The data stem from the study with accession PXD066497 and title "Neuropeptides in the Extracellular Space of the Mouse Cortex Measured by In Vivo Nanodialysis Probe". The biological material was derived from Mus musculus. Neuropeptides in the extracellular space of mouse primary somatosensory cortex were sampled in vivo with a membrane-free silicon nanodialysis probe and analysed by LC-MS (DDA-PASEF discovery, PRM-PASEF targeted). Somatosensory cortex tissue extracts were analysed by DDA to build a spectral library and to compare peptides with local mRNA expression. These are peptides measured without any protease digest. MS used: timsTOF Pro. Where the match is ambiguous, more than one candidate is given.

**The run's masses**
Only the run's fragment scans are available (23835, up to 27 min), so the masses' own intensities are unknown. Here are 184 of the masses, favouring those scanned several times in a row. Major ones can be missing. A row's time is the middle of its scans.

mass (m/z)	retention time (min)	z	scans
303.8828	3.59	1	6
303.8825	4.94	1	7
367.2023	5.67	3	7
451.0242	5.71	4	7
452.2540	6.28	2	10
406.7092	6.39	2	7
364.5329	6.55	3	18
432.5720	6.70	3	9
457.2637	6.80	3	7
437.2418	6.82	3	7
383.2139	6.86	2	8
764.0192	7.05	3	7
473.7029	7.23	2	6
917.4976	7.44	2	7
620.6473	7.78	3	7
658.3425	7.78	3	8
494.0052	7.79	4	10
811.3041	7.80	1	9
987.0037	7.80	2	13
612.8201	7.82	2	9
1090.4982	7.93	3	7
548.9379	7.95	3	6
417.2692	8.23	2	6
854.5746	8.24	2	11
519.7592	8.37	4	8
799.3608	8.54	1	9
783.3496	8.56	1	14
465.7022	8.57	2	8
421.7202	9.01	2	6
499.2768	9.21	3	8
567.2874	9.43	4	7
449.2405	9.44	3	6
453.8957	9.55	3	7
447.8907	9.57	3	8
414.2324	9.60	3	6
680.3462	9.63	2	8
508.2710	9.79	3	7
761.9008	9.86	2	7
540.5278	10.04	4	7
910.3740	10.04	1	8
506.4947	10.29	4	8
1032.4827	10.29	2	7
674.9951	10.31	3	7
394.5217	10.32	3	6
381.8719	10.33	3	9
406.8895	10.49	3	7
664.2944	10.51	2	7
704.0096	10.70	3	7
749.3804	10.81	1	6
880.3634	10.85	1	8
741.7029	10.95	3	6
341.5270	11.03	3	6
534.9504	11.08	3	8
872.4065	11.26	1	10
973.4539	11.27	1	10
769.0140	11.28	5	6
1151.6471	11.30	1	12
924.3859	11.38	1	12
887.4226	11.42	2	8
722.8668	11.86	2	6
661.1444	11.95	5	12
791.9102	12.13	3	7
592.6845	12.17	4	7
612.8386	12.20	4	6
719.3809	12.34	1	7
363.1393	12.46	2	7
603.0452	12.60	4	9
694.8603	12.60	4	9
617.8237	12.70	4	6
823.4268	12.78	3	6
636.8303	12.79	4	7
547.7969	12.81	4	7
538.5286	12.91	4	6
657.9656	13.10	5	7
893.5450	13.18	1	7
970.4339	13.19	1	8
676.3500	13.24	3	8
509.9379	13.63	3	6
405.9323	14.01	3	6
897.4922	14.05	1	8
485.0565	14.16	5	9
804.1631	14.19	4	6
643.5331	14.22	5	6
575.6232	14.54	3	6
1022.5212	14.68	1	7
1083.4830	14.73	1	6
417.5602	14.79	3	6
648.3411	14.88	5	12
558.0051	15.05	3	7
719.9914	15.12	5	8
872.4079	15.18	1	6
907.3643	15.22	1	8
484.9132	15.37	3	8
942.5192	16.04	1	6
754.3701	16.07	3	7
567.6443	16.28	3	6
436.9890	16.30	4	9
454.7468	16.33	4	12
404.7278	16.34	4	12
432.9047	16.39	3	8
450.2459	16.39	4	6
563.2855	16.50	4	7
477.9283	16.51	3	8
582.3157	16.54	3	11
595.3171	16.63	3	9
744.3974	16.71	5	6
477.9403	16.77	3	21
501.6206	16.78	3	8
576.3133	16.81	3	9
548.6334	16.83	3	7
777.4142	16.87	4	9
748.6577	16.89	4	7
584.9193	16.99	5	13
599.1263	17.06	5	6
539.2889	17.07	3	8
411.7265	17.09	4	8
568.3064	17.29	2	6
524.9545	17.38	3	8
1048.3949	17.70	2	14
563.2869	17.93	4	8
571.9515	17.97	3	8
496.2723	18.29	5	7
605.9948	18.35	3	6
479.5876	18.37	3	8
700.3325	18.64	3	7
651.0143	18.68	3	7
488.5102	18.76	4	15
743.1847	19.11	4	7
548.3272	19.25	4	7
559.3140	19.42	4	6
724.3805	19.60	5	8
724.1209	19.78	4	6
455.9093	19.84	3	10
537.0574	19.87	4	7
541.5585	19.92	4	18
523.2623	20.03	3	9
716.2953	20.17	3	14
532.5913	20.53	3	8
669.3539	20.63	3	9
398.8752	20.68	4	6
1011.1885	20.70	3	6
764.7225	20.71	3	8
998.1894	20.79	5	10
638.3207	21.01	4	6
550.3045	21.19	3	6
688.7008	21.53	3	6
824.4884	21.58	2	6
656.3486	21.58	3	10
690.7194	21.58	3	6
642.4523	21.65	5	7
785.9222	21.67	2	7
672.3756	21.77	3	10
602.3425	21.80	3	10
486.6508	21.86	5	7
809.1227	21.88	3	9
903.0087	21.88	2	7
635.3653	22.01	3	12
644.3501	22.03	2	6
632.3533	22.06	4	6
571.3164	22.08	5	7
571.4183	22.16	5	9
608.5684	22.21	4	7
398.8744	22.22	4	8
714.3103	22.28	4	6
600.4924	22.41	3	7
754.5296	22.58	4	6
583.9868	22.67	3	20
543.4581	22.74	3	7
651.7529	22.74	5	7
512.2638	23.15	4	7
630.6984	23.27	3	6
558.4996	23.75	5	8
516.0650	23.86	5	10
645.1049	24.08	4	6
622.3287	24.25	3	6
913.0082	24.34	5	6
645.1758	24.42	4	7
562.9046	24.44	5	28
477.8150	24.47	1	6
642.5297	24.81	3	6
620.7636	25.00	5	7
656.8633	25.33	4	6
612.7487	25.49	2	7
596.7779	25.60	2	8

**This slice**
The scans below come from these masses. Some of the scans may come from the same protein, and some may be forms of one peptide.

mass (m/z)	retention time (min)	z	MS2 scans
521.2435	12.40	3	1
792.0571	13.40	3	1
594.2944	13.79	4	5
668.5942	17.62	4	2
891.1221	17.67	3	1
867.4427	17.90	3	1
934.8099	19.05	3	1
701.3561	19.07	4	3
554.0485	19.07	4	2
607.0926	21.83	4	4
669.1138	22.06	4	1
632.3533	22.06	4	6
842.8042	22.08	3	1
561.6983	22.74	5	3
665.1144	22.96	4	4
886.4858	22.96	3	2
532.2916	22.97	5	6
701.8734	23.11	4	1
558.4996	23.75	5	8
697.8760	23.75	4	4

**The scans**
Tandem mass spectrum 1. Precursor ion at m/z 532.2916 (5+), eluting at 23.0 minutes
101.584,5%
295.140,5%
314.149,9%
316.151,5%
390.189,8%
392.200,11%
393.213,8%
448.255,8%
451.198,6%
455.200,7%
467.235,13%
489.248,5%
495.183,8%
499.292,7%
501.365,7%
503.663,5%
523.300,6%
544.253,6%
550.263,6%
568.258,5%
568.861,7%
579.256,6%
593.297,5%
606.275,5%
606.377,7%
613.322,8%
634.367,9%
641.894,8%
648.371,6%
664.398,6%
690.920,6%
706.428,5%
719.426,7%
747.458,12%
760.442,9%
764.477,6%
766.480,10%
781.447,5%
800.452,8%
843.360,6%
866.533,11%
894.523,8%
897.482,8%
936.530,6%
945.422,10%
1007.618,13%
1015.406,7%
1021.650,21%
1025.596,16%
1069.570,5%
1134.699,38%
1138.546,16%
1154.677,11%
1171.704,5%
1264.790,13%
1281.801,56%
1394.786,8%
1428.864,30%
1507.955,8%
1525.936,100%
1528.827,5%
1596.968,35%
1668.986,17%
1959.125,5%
Annotation: {"501.365": "y4", "766.480": "y6 +HQ", "1021.650": "y8 +VR", "1281.801": "y10 +FI", "1428.864": "y11 +F", "1525.936": "y12 +P", "1596.968": "y13 +A", "936.530": "y16^2 +GFA", "1959.125": "y17 +S", "843.360": "b8", "1264.790": "y10-NH3", "706.428": "y11-NH3^2", "314.149": "b3-H2O", "760.442": "int(PFFIVR)"}
Peptide matches: {"MTVYFGSGFAAPFFIVRHQLLKK": "90%"}
Source protein: Cytochrome c oxidase subunit 7C, mitochondrial (Cox7c, P17665)

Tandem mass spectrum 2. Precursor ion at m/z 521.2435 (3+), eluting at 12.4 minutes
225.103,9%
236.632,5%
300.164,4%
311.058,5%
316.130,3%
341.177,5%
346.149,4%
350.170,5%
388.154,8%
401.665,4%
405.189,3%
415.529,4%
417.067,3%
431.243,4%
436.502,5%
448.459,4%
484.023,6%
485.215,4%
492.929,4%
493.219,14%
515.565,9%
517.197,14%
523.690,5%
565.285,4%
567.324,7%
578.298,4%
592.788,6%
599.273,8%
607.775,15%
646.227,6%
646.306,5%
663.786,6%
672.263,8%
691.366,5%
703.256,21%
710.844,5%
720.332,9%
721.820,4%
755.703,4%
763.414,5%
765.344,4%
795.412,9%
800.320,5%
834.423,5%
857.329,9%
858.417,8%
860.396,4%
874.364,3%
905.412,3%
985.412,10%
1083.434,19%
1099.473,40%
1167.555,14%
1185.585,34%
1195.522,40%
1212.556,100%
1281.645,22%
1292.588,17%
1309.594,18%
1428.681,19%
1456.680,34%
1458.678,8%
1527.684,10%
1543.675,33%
Annotation: {"350.170": "y3 +PFS", "388.154": "b3 +SHY", "517.197": "b4 +E", "703.256": "b6 +EG", "800.320": "b7 +P", "857.329": "b8 +G", "985.412": "b9 +K", "493.219": "b9^2", "1099.473": "b10 +N", "1212.556": "b11 +L", "1309.594": "b12 +P", "1456.680": "b13 +F", "1195.522": "b11-NH3", "1292.588": "b12-NH3", "646.306": "b12-H2O^2", "720.332": "b13-NH3^2", "1428.681": "a13", "515.565": "parent-NH3^3", "300.164": "int(GKN)"}
Peptide matches: {"SHYEEGPGKNLPFS": "99%"}
Source protein: Cytochrome c oxidase subunit 7C, mitochondrial (Cox7c, P17665)

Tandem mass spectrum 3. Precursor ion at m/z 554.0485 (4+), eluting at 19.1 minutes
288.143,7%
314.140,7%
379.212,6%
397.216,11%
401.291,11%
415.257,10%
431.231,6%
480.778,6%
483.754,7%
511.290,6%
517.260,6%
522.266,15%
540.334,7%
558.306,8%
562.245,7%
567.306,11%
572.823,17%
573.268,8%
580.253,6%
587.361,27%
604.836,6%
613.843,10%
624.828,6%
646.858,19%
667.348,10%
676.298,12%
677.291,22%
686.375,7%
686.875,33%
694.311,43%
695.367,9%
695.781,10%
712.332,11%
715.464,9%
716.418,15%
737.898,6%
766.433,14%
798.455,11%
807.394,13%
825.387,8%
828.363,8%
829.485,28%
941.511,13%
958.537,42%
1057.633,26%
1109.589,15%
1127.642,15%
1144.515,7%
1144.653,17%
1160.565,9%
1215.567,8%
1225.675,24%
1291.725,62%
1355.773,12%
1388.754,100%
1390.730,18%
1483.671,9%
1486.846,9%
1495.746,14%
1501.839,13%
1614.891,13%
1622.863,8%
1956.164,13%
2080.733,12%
Annotation: {"401.291": "y3 +RLL", "587.361": "y4 +W", "715.464": "y5 +K", "415.257": "y6^2 +N", "958.537": "y7 +E", "1057.633": "y8 +V", "1144.653": "y9 +S", "572.823": "y9^2", "1291.725": "y10 +F", "1388.754": "y11 +P", "1501.839": "y12 +L", "712.332": "b7", "941.511": "y7-NH3", "1127.642": "y9-NH3", "686.375": "y11-NH3^2", "694.311": "b7-H2O", "807.394": "b8-H2O", "431.231": "int(PFSV)"}
Peptide matches: {"EEGPGKNLPFSVENKWRLL": "99%"}
Source protein: Cytochrome c oxidase subunit 7C, mitochondrial (Cox7c, P17665)

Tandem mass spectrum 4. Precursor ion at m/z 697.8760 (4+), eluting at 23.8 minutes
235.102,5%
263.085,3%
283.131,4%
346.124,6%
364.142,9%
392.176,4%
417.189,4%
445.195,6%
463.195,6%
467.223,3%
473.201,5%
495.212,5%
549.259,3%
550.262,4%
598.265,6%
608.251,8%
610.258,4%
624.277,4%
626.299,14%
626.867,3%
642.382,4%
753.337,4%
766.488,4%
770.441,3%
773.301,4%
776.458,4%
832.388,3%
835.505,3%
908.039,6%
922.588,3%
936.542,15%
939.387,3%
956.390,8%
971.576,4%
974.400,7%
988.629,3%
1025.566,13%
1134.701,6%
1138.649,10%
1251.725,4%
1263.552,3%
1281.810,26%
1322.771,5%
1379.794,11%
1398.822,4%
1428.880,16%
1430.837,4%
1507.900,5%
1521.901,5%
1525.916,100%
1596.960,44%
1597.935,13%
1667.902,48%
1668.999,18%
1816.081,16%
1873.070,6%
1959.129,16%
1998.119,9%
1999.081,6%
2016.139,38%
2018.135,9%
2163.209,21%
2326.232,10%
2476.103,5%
Against scan 1, the neutral mass is about 131.05 Da heavier. The peaks in common include scan 1's y6, y10, y11, y12, y13, y16^2 and y17. Shifted by that mass: that scan's b8 to 974.400 (b9 here).
Annotation: {"766.488": "y6", "922.588": "y7 +R", "1281.810": "y10 +FIV", "1428.880": "y11 +F", "1525.916": "y12 +P", "1596.960": "y13 +A", "908.039": "y15^2 +FA", "936.542": "y16^2 +G", "1959.129": "y17 +S", "2016.139": "y18 +G", "2163.209": "y19 +F", "2326.232": "y20 +Y", "263.085": "b2 +MM", "364.142": "b3 +T", "463.195": "b4 +V", "974.400": "b9", "1263.552": "b12 +FAA", "971.576": "y17-NH3^2", "1998.119": "y18-H2O", "1999.081": "y18-NH3", "346.124": "b3-H2O", "445.195": "b4-H2O", "608.251": "b5-H2O", "956.390": "b9-H2O", "467.223": "int(VYFG)"}
Peptide matches: {"MMTVYFGSGFAAPFFIVRHQLLKK": "99%"}
Source protein: Cytochrome c oxidase subunit 7C, mitochondrial (Cox7c, P17665)

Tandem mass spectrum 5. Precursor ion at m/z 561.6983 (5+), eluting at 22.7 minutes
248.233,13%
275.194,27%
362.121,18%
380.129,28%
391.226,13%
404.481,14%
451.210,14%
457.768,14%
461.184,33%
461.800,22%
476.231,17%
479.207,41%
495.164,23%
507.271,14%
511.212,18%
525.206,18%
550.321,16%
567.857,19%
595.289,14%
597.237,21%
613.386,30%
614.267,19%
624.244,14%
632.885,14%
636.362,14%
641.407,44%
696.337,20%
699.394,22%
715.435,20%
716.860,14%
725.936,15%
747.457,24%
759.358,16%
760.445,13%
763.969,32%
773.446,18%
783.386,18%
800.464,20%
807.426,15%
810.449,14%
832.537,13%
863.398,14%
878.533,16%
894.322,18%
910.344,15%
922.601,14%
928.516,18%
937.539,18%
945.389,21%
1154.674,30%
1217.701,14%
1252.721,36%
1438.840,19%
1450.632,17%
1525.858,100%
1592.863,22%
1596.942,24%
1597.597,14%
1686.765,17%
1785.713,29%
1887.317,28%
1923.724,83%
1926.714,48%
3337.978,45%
Annotation: {"922.601": "y7", "461.800": "y7^2", "641.407": "y10^2 +FIV", "1596.942": "y13 +APF", "380.129": "b3 +M[+15.9949]MT", "479.207": "b4 +V", "362.121": "b3-H2O", "461.184": "b4-H2O", "624.244": "b5-H2O"}
Peptide matches: {"M[+15.9949]MTVYFGSGFAAPFFIVRHQLLKK": "35%", "MM[+15.9949]TVYFGSGFAAPFFIVRHQLLKK": "25%"}
Positional isomers that this scan does not fully resolve.
Source protein: Cytochrome c oxidase subunit 7C, mitochondrial (Cox7c, P17665), if the peptide is right

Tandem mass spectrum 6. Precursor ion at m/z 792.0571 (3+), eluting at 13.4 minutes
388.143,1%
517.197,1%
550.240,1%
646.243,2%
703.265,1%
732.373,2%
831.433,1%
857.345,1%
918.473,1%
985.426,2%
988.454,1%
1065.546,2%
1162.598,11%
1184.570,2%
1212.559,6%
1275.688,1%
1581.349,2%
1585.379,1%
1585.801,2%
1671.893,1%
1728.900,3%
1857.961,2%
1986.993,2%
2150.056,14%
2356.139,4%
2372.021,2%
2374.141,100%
Against scan 2, this peptide measures about 812.44 Da heavier. Shared peaks include scan 2's b4, b6, b8, b9 and b11. Shifted by that mass: scan 2's y3 to 1162.598 (y9 here).
Annotation: {"732.373": "y5", "831.433": "y6 +V", "918.473": "y7 +S", "1065.546": "y8 +F", "1162.598": "y9 +P", "1275.688": "y10 +L", "1671.893": "y14", "1728.900": "y15 +G", "1857.961": "y16 +E", "1986.993": "y17 +E", "2150.056": "y18 +Y", "517.197": "b4", "646.243": "b5 +E", "703.265": "b6 +G", "857.345": "b8 +PG", "985.426": "b9 +K", "550.240": "b10^2 +N", "1212.559": "b11 +L", "1184.570": "a11", "2374.141": "parent"}
Peptide matches: {"SHYEEGPGKNLPFSVENKWR": "99%"}
Source protein: Cytochrome c oxidase subunit 7C, mitochondrial (Cox7c, P17665)

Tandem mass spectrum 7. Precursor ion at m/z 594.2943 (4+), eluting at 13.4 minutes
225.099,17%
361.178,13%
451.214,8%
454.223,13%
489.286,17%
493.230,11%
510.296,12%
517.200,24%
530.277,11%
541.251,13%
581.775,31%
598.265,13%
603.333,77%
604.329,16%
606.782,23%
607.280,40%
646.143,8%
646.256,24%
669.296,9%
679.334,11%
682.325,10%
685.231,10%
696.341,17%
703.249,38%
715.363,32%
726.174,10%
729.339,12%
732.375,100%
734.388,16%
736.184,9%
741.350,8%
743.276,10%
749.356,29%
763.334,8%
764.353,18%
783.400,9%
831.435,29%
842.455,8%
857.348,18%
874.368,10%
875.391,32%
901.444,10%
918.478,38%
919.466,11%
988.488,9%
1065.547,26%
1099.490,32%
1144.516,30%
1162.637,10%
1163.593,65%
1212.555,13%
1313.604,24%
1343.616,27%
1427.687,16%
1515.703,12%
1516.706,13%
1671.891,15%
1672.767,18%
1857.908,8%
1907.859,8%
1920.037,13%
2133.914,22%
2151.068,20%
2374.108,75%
The same neutral mass as scan 6, in a different charge state and at about the same time. The peaks in common include that scan's b5, b8, b11, y5, y6, y7, y8 and y14.
Annotation: {"489.286": "y3 +KWR", "603.333": "y4 +N", "732.375": "y5 +E", "831.435": "y6 +V", "918.478": "y7 +S", "1065.547": "y8 +F", "1671.891": "y14", "225.099": "b2 +SH", "517.200": "b4 +YE", "646.256": "b5 +E", "857.348": "b8 +GPG", "493.230": "b9^2 +K", "1099.490": "b10 +N", "1212.555": "b11 +L", "606.782": "b11^2", "715.363": "y5-NH3", "901.444": "y7-NH3", "598.265": "b11-NH3^2"}
Peptide matches: {"SHYEEGPGKNLPFSVENKWR": "99%"}
Source protein: Cytochrome c oxidase subunit 7C, mitochondrial (Cox7c, P17665)

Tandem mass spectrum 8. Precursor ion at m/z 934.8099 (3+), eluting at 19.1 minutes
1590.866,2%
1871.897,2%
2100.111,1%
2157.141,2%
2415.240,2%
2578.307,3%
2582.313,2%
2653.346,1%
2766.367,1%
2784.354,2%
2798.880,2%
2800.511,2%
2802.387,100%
Compared with scan 6, this peptide measures about 428.26 Da heavier. Shifted by that mass: that scan's y15 to 2157.141 (y19 here), y17 to 2415.240 (y21 here), y18 to 2578.307 (y22 here).
Annotation: {"2157.141": "y19", "2415.240": "y21 +EE", "2578.307": "y22 +Y", "2582.313": "b22", "2653.346": "b23 +A", "2802.387": "parent"}
Peptide matches: {"SHYEEGPGKNLPFSVENKWRLLAM": "90%"}
Source protein: Cytochrome c oxidase subunit 7C, mitochondrial (Cox7c, P17665)

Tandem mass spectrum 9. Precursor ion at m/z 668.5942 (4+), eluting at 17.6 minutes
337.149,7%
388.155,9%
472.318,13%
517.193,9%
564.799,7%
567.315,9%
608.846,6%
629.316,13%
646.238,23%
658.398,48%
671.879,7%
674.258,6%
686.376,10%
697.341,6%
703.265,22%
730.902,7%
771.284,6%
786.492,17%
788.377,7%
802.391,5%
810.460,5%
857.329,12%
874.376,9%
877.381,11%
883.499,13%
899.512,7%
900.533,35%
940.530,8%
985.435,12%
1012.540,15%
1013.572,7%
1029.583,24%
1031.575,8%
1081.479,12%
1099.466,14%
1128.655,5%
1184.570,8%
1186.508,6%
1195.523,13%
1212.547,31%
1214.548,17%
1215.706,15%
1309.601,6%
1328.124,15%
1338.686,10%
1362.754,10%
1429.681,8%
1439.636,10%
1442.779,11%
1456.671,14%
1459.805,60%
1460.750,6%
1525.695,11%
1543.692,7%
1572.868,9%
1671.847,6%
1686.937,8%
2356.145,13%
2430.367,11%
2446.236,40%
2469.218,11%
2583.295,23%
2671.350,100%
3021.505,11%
Relative to scan 6, the neutral mass is about 297.20 Da heavier. Recurring here: scan 6's b4, b5, b6, b8, b9 and b11. Moved by the same mass: scan 6's y5 to 1029.583 (y8 here), y6 to 1128.655 (y9 here), y8 to 1362.754 (y11 here), y9 to 1459.805 (y12 here), y10 to 1572.868 (y13 here).
Annotation: {"472.318": "y4", "658.398": "y5 +W", "786.492": "y6 +K", "900.533": "y7 +N", "1029.583": "y8 +E", "1128.655": "y9 +V", "1215.706": "y10 +S", "1362.754": "y11 +F", "1459.805": "y12 +P", "1572.868": "y13 +L", "1686.937": "y14 +N", "1013.572": "y18^2", "388.155": "b3 +SHY", "517.193": "b4 +E", "646.238": "b5 +E", "703.265": "b6 +G", "857.329": "b8 +PG", "985.435": "b9 +K", "1099.466": "b10 +N", "1212.547": "b11 +L", "1309.601": "b12 +P", "1456.671": "b13 +F", "1543.692": "b14 +S", "2356.145": "b20", "2469.218": "b21 +L", "883.499": "y7-NH3", "1012.540": "y8-NH3", "1442.779": "y12-NH3", "899.512": "y15-NH3^2", "1081.479": "b10-H2O", "1195.523": "b11-NH3", "1439.636": "b13-NH3", "1525.695": "b14-H2O", "2671.350": "parent"}
Peptide matches: {"SHYEEGPGKNLPFSVENKWRLLA": "99%"}
Source protein: Cytochrome c oxidase subunit 7C, mitochondrial (Cox7c, P17665)

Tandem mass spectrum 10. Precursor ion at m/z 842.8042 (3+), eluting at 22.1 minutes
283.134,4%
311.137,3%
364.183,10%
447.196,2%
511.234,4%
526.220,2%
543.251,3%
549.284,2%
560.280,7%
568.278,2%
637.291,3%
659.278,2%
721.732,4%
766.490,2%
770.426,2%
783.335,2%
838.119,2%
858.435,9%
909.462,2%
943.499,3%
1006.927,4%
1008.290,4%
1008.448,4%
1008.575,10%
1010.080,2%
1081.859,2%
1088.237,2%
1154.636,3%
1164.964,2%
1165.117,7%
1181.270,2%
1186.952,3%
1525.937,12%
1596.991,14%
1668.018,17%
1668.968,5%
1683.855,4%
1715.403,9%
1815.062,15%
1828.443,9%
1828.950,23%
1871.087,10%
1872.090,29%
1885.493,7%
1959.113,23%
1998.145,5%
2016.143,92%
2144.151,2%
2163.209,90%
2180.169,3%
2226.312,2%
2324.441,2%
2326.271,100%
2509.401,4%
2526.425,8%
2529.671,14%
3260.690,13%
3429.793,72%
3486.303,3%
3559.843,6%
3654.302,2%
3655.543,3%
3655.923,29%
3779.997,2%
Compared with scan 1, the neutral mass is about 131.03 Da lighter. The peaks in common include that scan's y6, y12, y13 and y17.
Annotation: {"766.490": "y6", "1525.937": "y12", "1596.991": "y13 +A", "1668.018": "y14 +A", "1815.062": "y15 +F", "1872.090": "y16 +G", "1959.113": "y17 +S", "2016.143": "y18 +G", "1008.575": "y18^2", "2163.209": "y19 +F", "2326.271": "y20 +Y", "364.183": "b3 +TVY", "568.278": "b5 +FG", "1998.145": "y18-H2O", "1154.636": "y20-H2O^2", "637.291": "b6-H2O", "311.137": "int(YF)"}
Peptide matches: {"TVYFGSGFAAPFFIVRHQLLKK": "90%"}
Source protein: Cytochrome c oxidase subunit 7C, mitochondrial (Cox7c, P17665)

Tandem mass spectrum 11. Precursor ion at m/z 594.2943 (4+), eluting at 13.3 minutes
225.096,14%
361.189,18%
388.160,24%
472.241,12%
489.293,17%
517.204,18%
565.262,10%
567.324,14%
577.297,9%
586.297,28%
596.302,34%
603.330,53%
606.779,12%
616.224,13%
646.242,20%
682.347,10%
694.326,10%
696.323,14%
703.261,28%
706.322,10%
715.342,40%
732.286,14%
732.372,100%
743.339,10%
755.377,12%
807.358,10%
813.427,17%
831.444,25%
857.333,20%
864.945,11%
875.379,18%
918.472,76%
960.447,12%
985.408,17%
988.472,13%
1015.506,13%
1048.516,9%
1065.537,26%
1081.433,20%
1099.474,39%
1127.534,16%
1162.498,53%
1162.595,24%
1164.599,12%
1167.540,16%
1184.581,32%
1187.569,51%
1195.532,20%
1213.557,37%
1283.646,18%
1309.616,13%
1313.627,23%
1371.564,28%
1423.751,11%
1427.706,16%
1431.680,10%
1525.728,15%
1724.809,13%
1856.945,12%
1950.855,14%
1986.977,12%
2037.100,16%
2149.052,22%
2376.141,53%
Same precursor as scan 7 and at about the same time. Recurring here: scan 7's b10, b11^2, y3, y4, y5, y6, y7 and y8.
Annotation: {"361.189": "y2 +WR", "489.293": "y3 +K", "603.330": "y4 +N", "732.372": "y5 +E", "831.444": "y6 +V", "918.472": "y7 +S", "1065.537": "y8 +F", "1162.595": "y9 +P", "864.945": "y15^2", "1986.977": "y17 +EE", "225.096": "b2 +SH", "388.160": "b3 +Y", "517.204": "b4 +E", "646.242": "b5 +E", "703.261": "b6 +G", "857.333": "b8 +PG", "1099.474": "b10 +KN", "606.779": "b11^2 +L", "1309.616": "b12 +P", "586.297": "y4-NH3", "715.342": "y5-NH3", "813.427": "y6-H2O", "1048.516": "y8-NH3", "1195.532": "b11-NH3", "1187.569": "parent^2"}
Peptide matches: {"SHYEEGPGKNLPFSVENKWR": "99%"}
Source protein: Cytochrome c oxidase subunit 7C, mitochondrial (Cox7c, P17665)

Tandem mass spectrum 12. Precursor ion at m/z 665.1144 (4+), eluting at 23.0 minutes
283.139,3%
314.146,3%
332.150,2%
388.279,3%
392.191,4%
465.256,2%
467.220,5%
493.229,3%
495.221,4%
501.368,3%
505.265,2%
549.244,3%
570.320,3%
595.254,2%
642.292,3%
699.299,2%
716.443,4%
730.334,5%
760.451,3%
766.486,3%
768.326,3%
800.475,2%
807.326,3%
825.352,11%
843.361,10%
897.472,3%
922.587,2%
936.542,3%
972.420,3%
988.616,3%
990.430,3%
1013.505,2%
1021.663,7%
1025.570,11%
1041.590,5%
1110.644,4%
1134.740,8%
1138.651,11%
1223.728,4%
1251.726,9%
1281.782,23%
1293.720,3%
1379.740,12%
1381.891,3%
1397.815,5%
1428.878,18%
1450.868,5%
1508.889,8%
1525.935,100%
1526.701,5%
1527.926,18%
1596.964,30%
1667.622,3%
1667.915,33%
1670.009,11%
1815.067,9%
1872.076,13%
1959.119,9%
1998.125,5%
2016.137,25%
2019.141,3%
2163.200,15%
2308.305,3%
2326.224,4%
The same neutral mass as scan 1, in a different charge state and at about the same time. Recurring here: scan 1's y4, y6, y8, y11, y12, y13, y16^2 and y17.
Annotation: {"501.368": "y4", "766.486": "y6 +HQ", "922.587": "y7 +R", "1021.663": "y8 +V", "1134.740": "y9 +I", "1428.878": "y11 +FF", "1525.935": "y12 +P", "1596.964": "y13 +A", "1815.067": "y15 +FA", "1872.076": "y16 +G", "936.542": "y16^2", "1959.119": "y17 +S", "2016.137": "y18 +G", "2163.200": "y19 +F", "495.221": "b4", "642.292": "b5 +F", "843.361": "b8 +GSG", "990.430": "b9 +F", "1508.889": "y12-NH3", "1998.125": "y18-H2O", "314.146": "b3-H2O", "768.326": "b7-H2O", "825.352": "b8-H2O", "972.420": "b9-H2O", "392.191": "int(PFF)"}
Peptide matches: {"MTVYFGSGFAAPFFIVRHQLLKK": "99%"}
Source protein: Cytochrome c oxidase subunit 7C, mitochondrial (Cox7c, P17665)

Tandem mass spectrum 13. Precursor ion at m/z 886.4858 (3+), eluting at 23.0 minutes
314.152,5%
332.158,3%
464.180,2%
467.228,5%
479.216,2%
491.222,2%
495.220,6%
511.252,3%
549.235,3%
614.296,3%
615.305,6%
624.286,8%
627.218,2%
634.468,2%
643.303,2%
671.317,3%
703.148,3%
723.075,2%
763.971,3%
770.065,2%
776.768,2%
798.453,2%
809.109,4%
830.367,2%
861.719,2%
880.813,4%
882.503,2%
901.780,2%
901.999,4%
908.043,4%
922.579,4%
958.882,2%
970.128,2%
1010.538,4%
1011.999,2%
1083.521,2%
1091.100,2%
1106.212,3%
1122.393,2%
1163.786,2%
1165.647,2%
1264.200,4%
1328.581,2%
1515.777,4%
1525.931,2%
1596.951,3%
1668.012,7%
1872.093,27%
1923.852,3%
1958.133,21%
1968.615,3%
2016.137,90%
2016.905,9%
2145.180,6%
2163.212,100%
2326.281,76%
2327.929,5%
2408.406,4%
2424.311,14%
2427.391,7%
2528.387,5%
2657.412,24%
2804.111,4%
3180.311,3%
Same neutral mass as scan 12, at another charge and at about the same time. The peaks in common include scan 12's b4, y7, y12, y13, y16, y18 and y19.
Annotation: {"922.579": "y7", "1525.931": "y12", "1596.951": "y13 +A", "1668.012": "y14 +A", "908.043": "y15^2 +F", "1872.093": "y16 +G", "2016.137": "y18 +GS", "2163.212": "y19 +F", "2326.281": "y20 +Y", "332.158": "b3 +MTV", "495.220": "b4 +Y", "2145.180": "y19-H2O", "314.152": "b3-H2O", "624.286": "b5-H2O", "467.228": "a4", "880.813": "parent-NH3^3", "511.252": "int(TVYF)"}
Peptide matches: {"MTVYFGSGFAAPFFIVRHQLLKK": "90%"}
Source protein: Cytochrome c oxidase subunit 7C, mitochondrial (Cox7c, P17665)

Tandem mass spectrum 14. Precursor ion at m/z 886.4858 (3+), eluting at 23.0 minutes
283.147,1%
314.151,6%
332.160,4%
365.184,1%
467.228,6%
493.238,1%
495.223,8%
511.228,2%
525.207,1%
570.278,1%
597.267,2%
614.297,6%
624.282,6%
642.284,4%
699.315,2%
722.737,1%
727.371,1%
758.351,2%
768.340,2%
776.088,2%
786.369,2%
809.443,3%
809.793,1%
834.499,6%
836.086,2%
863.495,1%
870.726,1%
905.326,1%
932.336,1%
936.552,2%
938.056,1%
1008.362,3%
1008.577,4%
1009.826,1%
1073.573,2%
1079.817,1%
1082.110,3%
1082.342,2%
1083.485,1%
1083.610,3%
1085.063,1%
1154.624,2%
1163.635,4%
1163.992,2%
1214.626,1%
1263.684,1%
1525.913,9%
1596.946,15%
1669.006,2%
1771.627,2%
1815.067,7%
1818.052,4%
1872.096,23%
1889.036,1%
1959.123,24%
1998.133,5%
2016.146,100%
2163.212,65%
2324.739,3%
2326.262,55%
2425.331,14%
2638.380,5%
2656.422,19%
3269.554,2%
Same precursor as scan 13 and at about the same time. The peaks in common include that scan's b3, b4, y12, y13, y16, y18, y19 and y20.
Annotation: {"1525.913": "y12", "1596.946": "y13 +A", "834.499": "y14^2 +A", "1815.067": "y15 +F", "1872.096": "y16 +G", "936.552": "y16^2", "1959.123": "y17 +S", "2016.146": "y18 +G", "1008.577": "y18^2", "2163.212": "y19 +F", "1082.110": "y19^2", "2326.262": "y20 +Y", "1163.635": "y20^2", "776.088": "y20^3", "2425.331": "y21 +V", "1263.684": "y22^2 +T", "332.160": "b3 +MTV", "495.223": "b4 +Y", "642.284": "b5 +F", "699.315": "b6 +G", "1998.133": "y18-H2O", "1073.573": "y19-NH3^2", "1154.624": "y20-H2O^2", "314.151": "b3-H2O", "624.282": "b5-H2O", "768.340": "b7-H2O", "467.228": "a4", "614.297": "a5"}
Peptide matches: {"MTVYFGSGFAAPFFIVRHQLLKK": "99%"}
Source protein: Cytochrome c oxidase subunit 7C, mitochondrial (Cox7c, P17665)

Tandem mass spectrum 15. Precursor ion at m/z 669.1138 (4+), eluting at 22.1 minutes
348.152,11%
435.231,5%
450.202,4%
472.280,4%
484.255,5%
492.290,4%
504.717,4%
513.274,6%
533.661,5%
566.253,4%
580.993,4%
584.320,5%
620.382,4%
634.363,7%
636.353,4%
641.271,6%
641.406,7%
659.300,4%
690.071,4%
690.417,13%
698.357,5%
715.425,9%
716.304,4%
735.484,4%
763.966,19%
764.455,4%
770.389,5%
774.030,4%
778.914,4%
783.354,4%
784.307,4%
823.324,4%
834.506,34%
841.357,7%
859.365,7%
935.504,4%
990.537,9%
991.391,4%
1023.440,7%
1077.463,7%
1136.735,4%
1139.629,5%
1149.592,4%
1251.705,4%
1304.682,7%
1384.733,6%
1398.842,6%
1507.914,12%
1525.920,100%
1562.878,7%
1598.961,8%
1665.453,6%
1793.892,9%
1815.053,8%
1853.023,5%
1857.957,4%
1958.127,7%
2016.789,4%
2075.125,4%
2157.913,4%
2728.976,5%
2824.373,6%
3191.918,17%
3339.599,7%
Relative to scan 14, this peptide measures about 15.99 Da heavier. Recurring here: that scan's y12, y14^2 and y15. Shifted by that mass: scan 14's b3 to 348.152.
Annotation: {"641.406": "y10^2", "1525.920": "y12 +PF", "834.506": "y14^2 +AA", "1815.053": "y15 +F", "348.152": "b3 +M[+15.9949]TV", "859.365": "b8", "1077.463": "b10 +FA", "841.357": "b8-H2O", "492.290": "int(HQLL)"}
Peptide matches: {"M[+15.9949]TVYFGSGFAAPFFIVRHQLLKK": "90%"}
Source protein: Cytochrome c oxidase subunit 7C, mitochondrial (Cox7c, P17665)

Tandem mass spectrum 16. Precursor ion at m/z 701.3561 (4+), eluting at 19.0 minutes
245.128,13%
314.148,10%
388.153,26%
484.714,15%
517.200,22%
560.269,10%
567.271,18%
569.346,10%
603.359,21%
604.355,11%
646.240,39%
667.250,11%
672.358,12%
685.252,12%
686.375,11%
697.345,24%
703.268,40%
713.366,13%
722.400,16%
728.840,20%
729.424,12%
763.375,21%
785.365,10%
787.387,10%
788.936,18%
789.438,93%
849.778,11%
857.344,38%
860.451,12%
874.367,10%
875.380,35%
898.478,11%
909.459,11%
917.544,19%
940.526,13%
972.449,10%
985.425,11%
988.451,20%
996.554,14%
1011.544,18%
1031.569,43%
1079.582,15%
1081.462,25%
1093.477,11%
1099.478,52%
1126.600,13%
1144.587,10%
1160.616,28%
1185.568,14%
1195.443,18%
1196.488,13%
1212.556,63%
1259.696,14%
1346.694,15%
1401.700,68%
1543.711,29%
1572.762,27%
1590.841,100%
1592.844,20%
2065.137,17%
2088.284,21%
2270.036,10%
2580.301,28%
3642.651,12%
Relative to scan 9, the neutral mass is about 131.05 Da heavier. The peaks in common include scan 9's b4, b5, b6, b8, b9, b10, b11 and b14. Shifted by that mass: scan 9's y4 to 603.359 (y5 here), y5 to 789.438 (y6 here), y6 to 917.544 (y7 here), y7 to 1031.569 (y8 here), y8 to 1160.616 (y9 here).
Annotation: {"603.359": "y5", "789.438": "y6 +W", "917.544": "y7 +K", "1031.569": "y8 +N", "1160.616": "y9 +E", "1259.696": "y10 +V", "1346.694": "y11 +S", "1590.841": "y13 +PF", "388.153": "b3 +SHY", "517.200": "b4 +E", "646.240": "b5 +E", "703.268": "b6 +G", "857.344": "b8 +PG", "985.425": "b9 +K", "1099.478": "b10 +N", "1212.556": "b11 +L", "728.840": "b13^2 +PF", "1543.711": "b14 +S", "685.252": "b6-H2O", "484.714": "b9-NH3^2", "1081.462": "b10-H2O", "1401.700": "parent^2", "245.128": "int(PF)", "560.269": "int(PFSVE)"}
Peptide matches: {"SHYEEGPGKNLPFSVENKWRLLAM": "98%"}
Source protein: Cytochrome c oxidase subunit 7C, mitochondrial (Cox7c, P17665)

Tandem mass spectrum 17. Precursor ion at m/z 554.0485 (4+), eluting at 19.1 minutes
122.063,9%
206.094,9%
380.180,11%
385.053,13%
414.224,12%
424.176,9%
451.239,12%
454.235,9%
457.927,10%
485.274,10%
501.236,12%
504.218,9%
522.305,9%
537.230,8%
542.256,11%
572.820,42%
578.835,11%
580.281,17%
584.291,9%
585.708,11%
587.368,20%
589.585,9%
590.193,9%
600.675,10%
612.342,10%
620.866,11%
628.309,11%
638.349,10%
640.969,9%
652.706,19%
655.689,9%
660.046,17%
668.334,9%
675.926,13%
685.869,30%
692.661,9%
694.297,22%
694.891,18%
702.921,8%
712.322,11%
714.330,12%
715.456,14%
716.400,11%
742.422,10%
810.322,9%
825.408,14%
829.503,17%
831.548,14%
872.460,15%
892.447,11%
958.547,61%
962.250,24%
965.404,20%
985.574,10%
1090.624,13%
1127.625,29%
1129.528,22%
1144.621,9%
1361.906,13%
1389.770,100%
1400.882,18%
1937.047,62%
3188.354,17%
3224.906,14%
Same precursor as scan 3 and at about the same time. Shared peaks include that scan's b7, y4, y5, y7 and y9^2.
Annotation: {"587.368": "y4", "715.456": "y5 +K", "829.503": "y6 +N", "958.547": "y7 +E", "572.820": "y9^2 +SV", "694.891": "y11^2 +PF", "712.322": "b7", "825.408": "b8 +L", "628.309": "b12^2", "1127.625": "y9-NH3", "685.869": "y11-H2O^2", "742.422": "y12-H2O^2", "1937.047": "y17-H2O", "580.281": "b6-H2O"}
Peptide matches: {"EEGPGKNLPFSVENKWRLL": "90%"}
Source protein: Cytochrome c oxidase subunit 7C, mitochondrial (Cox7c, P17665)

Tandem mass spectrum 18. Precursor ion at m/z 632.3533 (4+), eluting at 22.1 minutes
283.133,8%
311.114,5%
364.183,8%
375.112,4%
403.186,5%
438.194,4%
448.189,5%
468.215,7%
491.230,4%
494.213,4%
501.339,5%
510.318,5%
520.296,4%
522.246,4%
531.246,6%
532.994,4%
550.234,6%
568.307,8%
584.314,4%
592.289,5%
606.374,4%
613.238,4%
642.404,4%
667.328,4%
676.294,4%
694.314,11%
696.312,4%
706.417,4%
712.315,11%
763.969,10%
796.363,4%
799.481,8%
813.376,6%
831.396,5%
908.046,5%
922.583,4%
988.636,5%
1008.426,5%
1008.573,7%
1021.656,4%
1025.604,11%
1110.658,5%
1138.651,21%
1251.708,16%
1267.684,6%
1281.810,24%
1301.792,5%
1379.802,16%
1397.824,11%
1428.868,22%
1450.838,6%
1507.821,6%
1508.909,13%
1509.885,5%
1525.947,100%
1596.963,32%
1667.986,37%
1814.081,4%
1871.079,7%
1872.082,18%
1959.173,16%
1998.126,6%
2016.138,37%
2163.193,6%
Same neutral mass as scan 10, in a different charge state and at about the same time. Recurring here: that scan's b3, y12, y13, y14, y16, y18, y18^2 and y19.
Annotation: {"922.583": "y7", "1021.656": "y8 +V", "1281.810": "y10 +FI", "1428.868": "y11 +F", "1525.947": "y12 +P", "1596.963": "y13 +A", "532.994": "y13^3", "1667.986": "y14 +A", "908.046": "y15^2 +F", "1872.082": "y16 +G", "2016.138": "y18 +GS", "1008.573": "y18^2", "2163.193": "y19 +F", "364.183": "b3 +TVY", "712.315": "b7", "706.417": "y11-NH3^2", "1508.909": "y12-NH3", "1998.126": "y18-H2O", "694.314": "b7-H2O"}
Peptide matches: {"TVYFGSGFAAPFFIVRHQLLKK": "99%"}
Source protein: Cytochrome c oxidase subunit 7C, mitochondrial (Cox7c, P17665)

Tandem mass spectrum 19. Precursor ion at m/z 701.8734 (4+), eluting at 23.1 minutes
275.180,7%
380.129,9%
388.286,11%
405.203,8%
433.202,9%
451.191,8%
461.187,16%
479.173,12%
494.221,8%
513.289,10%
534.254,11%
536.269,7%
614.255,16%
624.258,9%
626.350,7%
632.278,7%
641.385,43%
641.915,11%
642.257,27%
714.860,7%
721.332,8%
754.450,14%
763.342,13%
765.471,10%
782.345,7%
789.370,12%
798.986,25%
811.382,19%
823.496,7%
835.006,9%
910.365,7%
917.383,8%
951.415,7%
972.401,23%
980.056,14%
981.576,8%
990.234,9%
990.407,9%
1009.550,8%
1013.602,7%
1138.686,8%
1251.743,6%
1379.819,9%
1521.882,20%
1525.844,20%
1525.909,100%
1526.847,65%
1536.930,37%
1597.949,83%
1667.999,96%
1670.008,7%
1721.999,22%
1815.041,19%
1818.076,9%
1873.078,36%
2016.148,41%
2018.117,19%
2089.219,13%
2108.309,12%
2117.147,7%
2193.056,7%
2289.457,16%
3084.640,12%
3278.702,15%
Compared with scan 4, the neutral mass is about 15.99 Da heavier. Shared peaks include scan 4's y12 and y18. Shifted by that mass: scan 4's b3 to 380.129, b9 to 990.407.
Annotation: {"388.286": "y3 +LKK", "1525.909": "y12", "798.986": "y13^2 +A", "1667.999": "y14 +A", "1815.041": "y15 +F", "980.056": "y17^2 +SG", "2016.148": "y18 +G", "380.129": "b3 +M[+15.9949]MT", "642.257": "b5 +VY", "990.407": "b9", "461.187": "b4-H2O", "624.258": "b5-H2O", "782.345": "b7-CH4SO", "972.401": "b9-H2O"}
Peptide matches: {"M[+15.9949]MTVYFGSGFAAPFFIVRHQLLKK": "55%", "MM[+15.9949]TVYFGSGFAAPFFIVRHQLLKK": "35%"}
Positional isomers that this scan does not fully resolve.
Source protein: Cytochrome c oxidase subunit 7C, mitochondrial (Cox7c, P17665)

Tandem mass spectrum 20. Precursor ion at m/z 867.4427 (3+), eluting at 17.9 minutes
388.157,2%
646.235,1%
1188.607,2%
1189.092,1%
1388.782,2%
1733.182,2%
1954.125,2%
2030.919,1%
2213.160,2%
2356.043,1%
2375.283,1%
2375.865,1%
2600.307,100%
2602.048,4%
Compared with scan 9, the neutral mass is about 71.04 Da lighter. The peaks in common include scan 9's b3 and b5. Moved by the same mass: scan 9's y12 to 1388.782 (y11 here).
Annotation: {"1388.782": "y11", "2213.160": "y19", "1188.607": "y20^2 +Y", "388.157": "b3 +SHY", "646.235": "b5 +EE", "2600.307": "parent"}
Peptide matches: {"SHYEEGPGKNLPFSVENKWRLL": "60%"}
Source protein: Cytochrome c oxidase subunit 7C, mitochondrial (Cox7c, P17665), if the peptide is right

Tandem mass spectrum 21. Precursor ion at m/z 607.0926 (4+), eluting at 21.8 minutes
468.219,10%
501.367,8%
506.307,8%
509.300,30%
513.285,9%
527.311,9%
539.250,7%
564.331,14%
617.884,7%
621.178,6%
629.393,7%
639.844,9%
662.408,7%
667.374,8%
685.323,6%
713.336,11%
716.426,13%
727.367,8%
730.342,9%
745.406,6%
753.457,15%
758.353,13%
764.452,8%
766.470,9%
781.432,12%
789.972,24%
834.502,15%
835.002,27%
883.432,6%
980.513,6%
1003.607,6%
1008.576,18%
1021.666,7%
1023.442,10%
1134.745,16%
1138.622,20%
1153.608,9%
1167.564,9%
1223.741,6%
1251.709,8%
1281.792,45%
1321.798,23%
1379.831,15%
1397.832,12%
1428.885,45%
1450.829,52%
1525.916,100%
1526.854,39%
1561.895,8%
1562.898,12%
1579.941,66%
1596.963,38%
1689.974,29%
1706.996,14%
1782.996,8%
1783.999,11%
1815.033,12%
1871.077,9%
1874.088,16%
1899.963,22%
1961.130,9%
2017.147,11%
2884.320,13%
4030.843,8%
Against scan 18, the neutral mass is about 101.04 Da lighter. The peaks in common include scan 18's y8, y10, y11, y12, y13 and y18^2.
Annotation: {"501.367": "y4", "1021.666": "y8", "1134.745": "y9 +I", "1281.792": "y10 +F", "1428.885": "y11 +F", "1525.916": "y12 +P", "1596.963": "y13 +A", "834.502": "y14^2 +A", "1815.033": "y15 +F", "1008.576": "y18^2 +GSG", "758.353": "b7", "1579.941": "y13-NH3", "835.002": "y14^2 iso1"}
Peptide matches: {"VYFGSGFAAPFFIVRHQLLKK": "90%"}
Source protein: Cytochrome c oxidase subunit 7C, mitochondrial (Cox7c, P17665)

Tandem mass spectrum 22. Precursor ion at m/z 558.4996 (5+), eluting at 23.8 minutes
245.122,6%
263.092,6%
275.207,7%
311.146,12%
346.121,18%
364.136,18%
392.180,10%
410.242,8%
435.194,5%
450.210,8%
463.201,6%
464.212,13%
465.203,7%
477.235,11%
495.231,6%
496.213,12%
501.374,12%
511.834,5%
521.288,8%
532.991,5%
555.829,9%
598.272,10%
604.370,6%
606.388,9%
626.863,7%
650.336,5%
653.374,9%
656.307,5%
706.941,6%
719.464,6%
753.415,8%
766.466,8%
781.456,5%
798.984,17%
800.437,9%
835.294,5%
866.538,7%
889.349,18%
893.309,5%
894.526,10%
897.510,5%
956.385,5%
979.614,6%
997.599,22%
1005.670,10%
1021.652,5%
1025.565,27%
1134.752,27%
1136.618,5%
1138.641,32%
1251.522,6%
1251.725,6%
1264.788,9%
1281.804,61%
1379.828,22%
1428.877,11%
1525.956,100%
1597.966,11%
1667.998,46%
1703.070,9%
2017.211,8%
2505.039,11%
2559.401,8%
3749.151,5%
The same neutral mass as scan 4, at another charge and at about the same time. The peaks in common include scan 4's b2, b3, b4, y10 and y11.
Annotation: {"275.207": "y2 +KK", "501.374": "y4 +LL", "1021.652": "y8", "1134.752": "y9 +I", "1281.804": "y10 +F", "1428.877": "y11 +F", "1525.956": "y12 +P", "798.984": "y13^2 +A", "532.991": "y13^3", "1667.998": "y14 +A", "263.092": "b2 +MM", "364.136": "b3 +T", "463.201": "b4 +V", "1264.788": "y10-NH3", "346.121": "b3-H2O", "956.385": "b9-H2O", "521.288": "int(VRHQ)"}
Peptide matches: {"MMTVYFGSGFAAPFFIVRHQLLKK": "99%"}
Source protein: Cytochrome c oxidase subunit 7C, mitochondrial (Cox7c, P17665)

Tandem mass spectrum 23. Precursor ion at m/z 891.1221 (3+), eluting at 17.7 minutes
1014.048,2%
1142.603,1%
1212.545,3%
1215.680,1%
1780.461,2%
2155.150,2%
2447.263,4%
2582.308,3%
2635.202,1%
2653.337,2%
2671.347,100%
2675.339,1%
Against scan 6, this peptide measures about 297.20 Da heavier. Moved by the same mass: scan 6's y7 to 1215.680 (y10 here), y16 to 2155.150 (y19 here), y18 to 2447.263 (y21 here).
Annotation: {"1215.680": "y10", "2155.150": "y19", "1142.603": "y20^2 +E", "2447.263": "y21 +Y", "2582.308": "b22", "2671.347": "parent"}
Peptide matches: {"SHYEEGPGKNLPFSVENKWRLLA": "90%"}
Source protein: Cytochrome c oxidase subunit 7C, mitochondrial (Cox7c, P17665)

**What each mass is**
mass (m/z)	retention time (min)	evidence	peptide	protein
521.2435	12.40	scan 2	SHYEEGPGKNLPFS	Cox7c
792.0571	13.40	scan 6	SHYEEGPGKNLPFSVENKWR	Cox7c
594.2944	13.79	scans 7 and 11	SHYEEGPGKNLPFSVENKWR	Cox7c
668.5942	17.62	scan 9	SHYEEGPGKNLPFSVENKWRLLA	Cox7c
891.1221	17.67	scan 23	SHYEEGPGKNLPFSVENKWRLLA	Cox7c
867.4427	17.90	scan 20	SHYEEGPGKNLPFSVENKWRLL (uncertain)	Cox7c, if the peptide is right
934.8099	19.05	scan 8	SHYEEGPGKNLPFSVENKWRLLAM	Cox7c
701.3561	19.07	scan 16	SHYEEGPGKNLPFSVENKWRLLAM	Cox7c
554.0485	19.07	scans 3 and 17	EEGPGKNLPFSVENKWRLL	Cox7c
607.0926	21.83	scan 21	VYFGSGFAAPFFIVRHQLLKK	Cox7c
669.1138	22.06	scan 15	M[+15.9949]TVYFGSGFAAPFFIVRHQLLKK	Cox7c
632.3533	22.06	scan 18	TVYFGSGFAAPFFIVRHQLLKK	Cox7c
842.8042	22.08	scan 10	TVYFGSGFAAPFFIVRHQLLKK	Cox7c
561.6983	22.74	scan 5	M[+15.9949]MTVYFGSGFAAPFFIVRHQLLKK (only a guess)	Cox7c, if the peptide is right
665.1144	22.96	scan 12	MTVYFGSGFAAPFFIVRHQLLKK	Cox7c
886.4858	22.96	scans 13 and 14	MTVYFGSGFAAPFFIVRHQLLKK	Cox7c
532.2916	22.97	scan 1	MTVYFGSGFAAPFFIVRHQLLKK	Cox7c
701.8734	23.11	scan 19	M[+15.9949]MTVYFGSGFAAPFFIVRHQLLKK (site uncertain)	Cox7c
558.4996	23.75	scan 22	MMTVYFGSGFAAPFFIVRHQLLKK	Cox7c
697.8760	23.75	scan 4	MMTVYFGSGFAAPFFIVRHQLLKK	Cox7c

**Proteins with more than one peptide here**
- Scans 1, 2, 3, 4, 6, 7, 8, 9, 10, 11, 12, 13, 14, 15, 16, 17, 18, 19, 21, 22 and 23: 9 peptides of Cytochrome c oxidase subunit 7C, mitochondrial (Cox7c, P17665). These scans cover residues 17-63 of its 63 residues. Scans 5 and 20 may belong here too.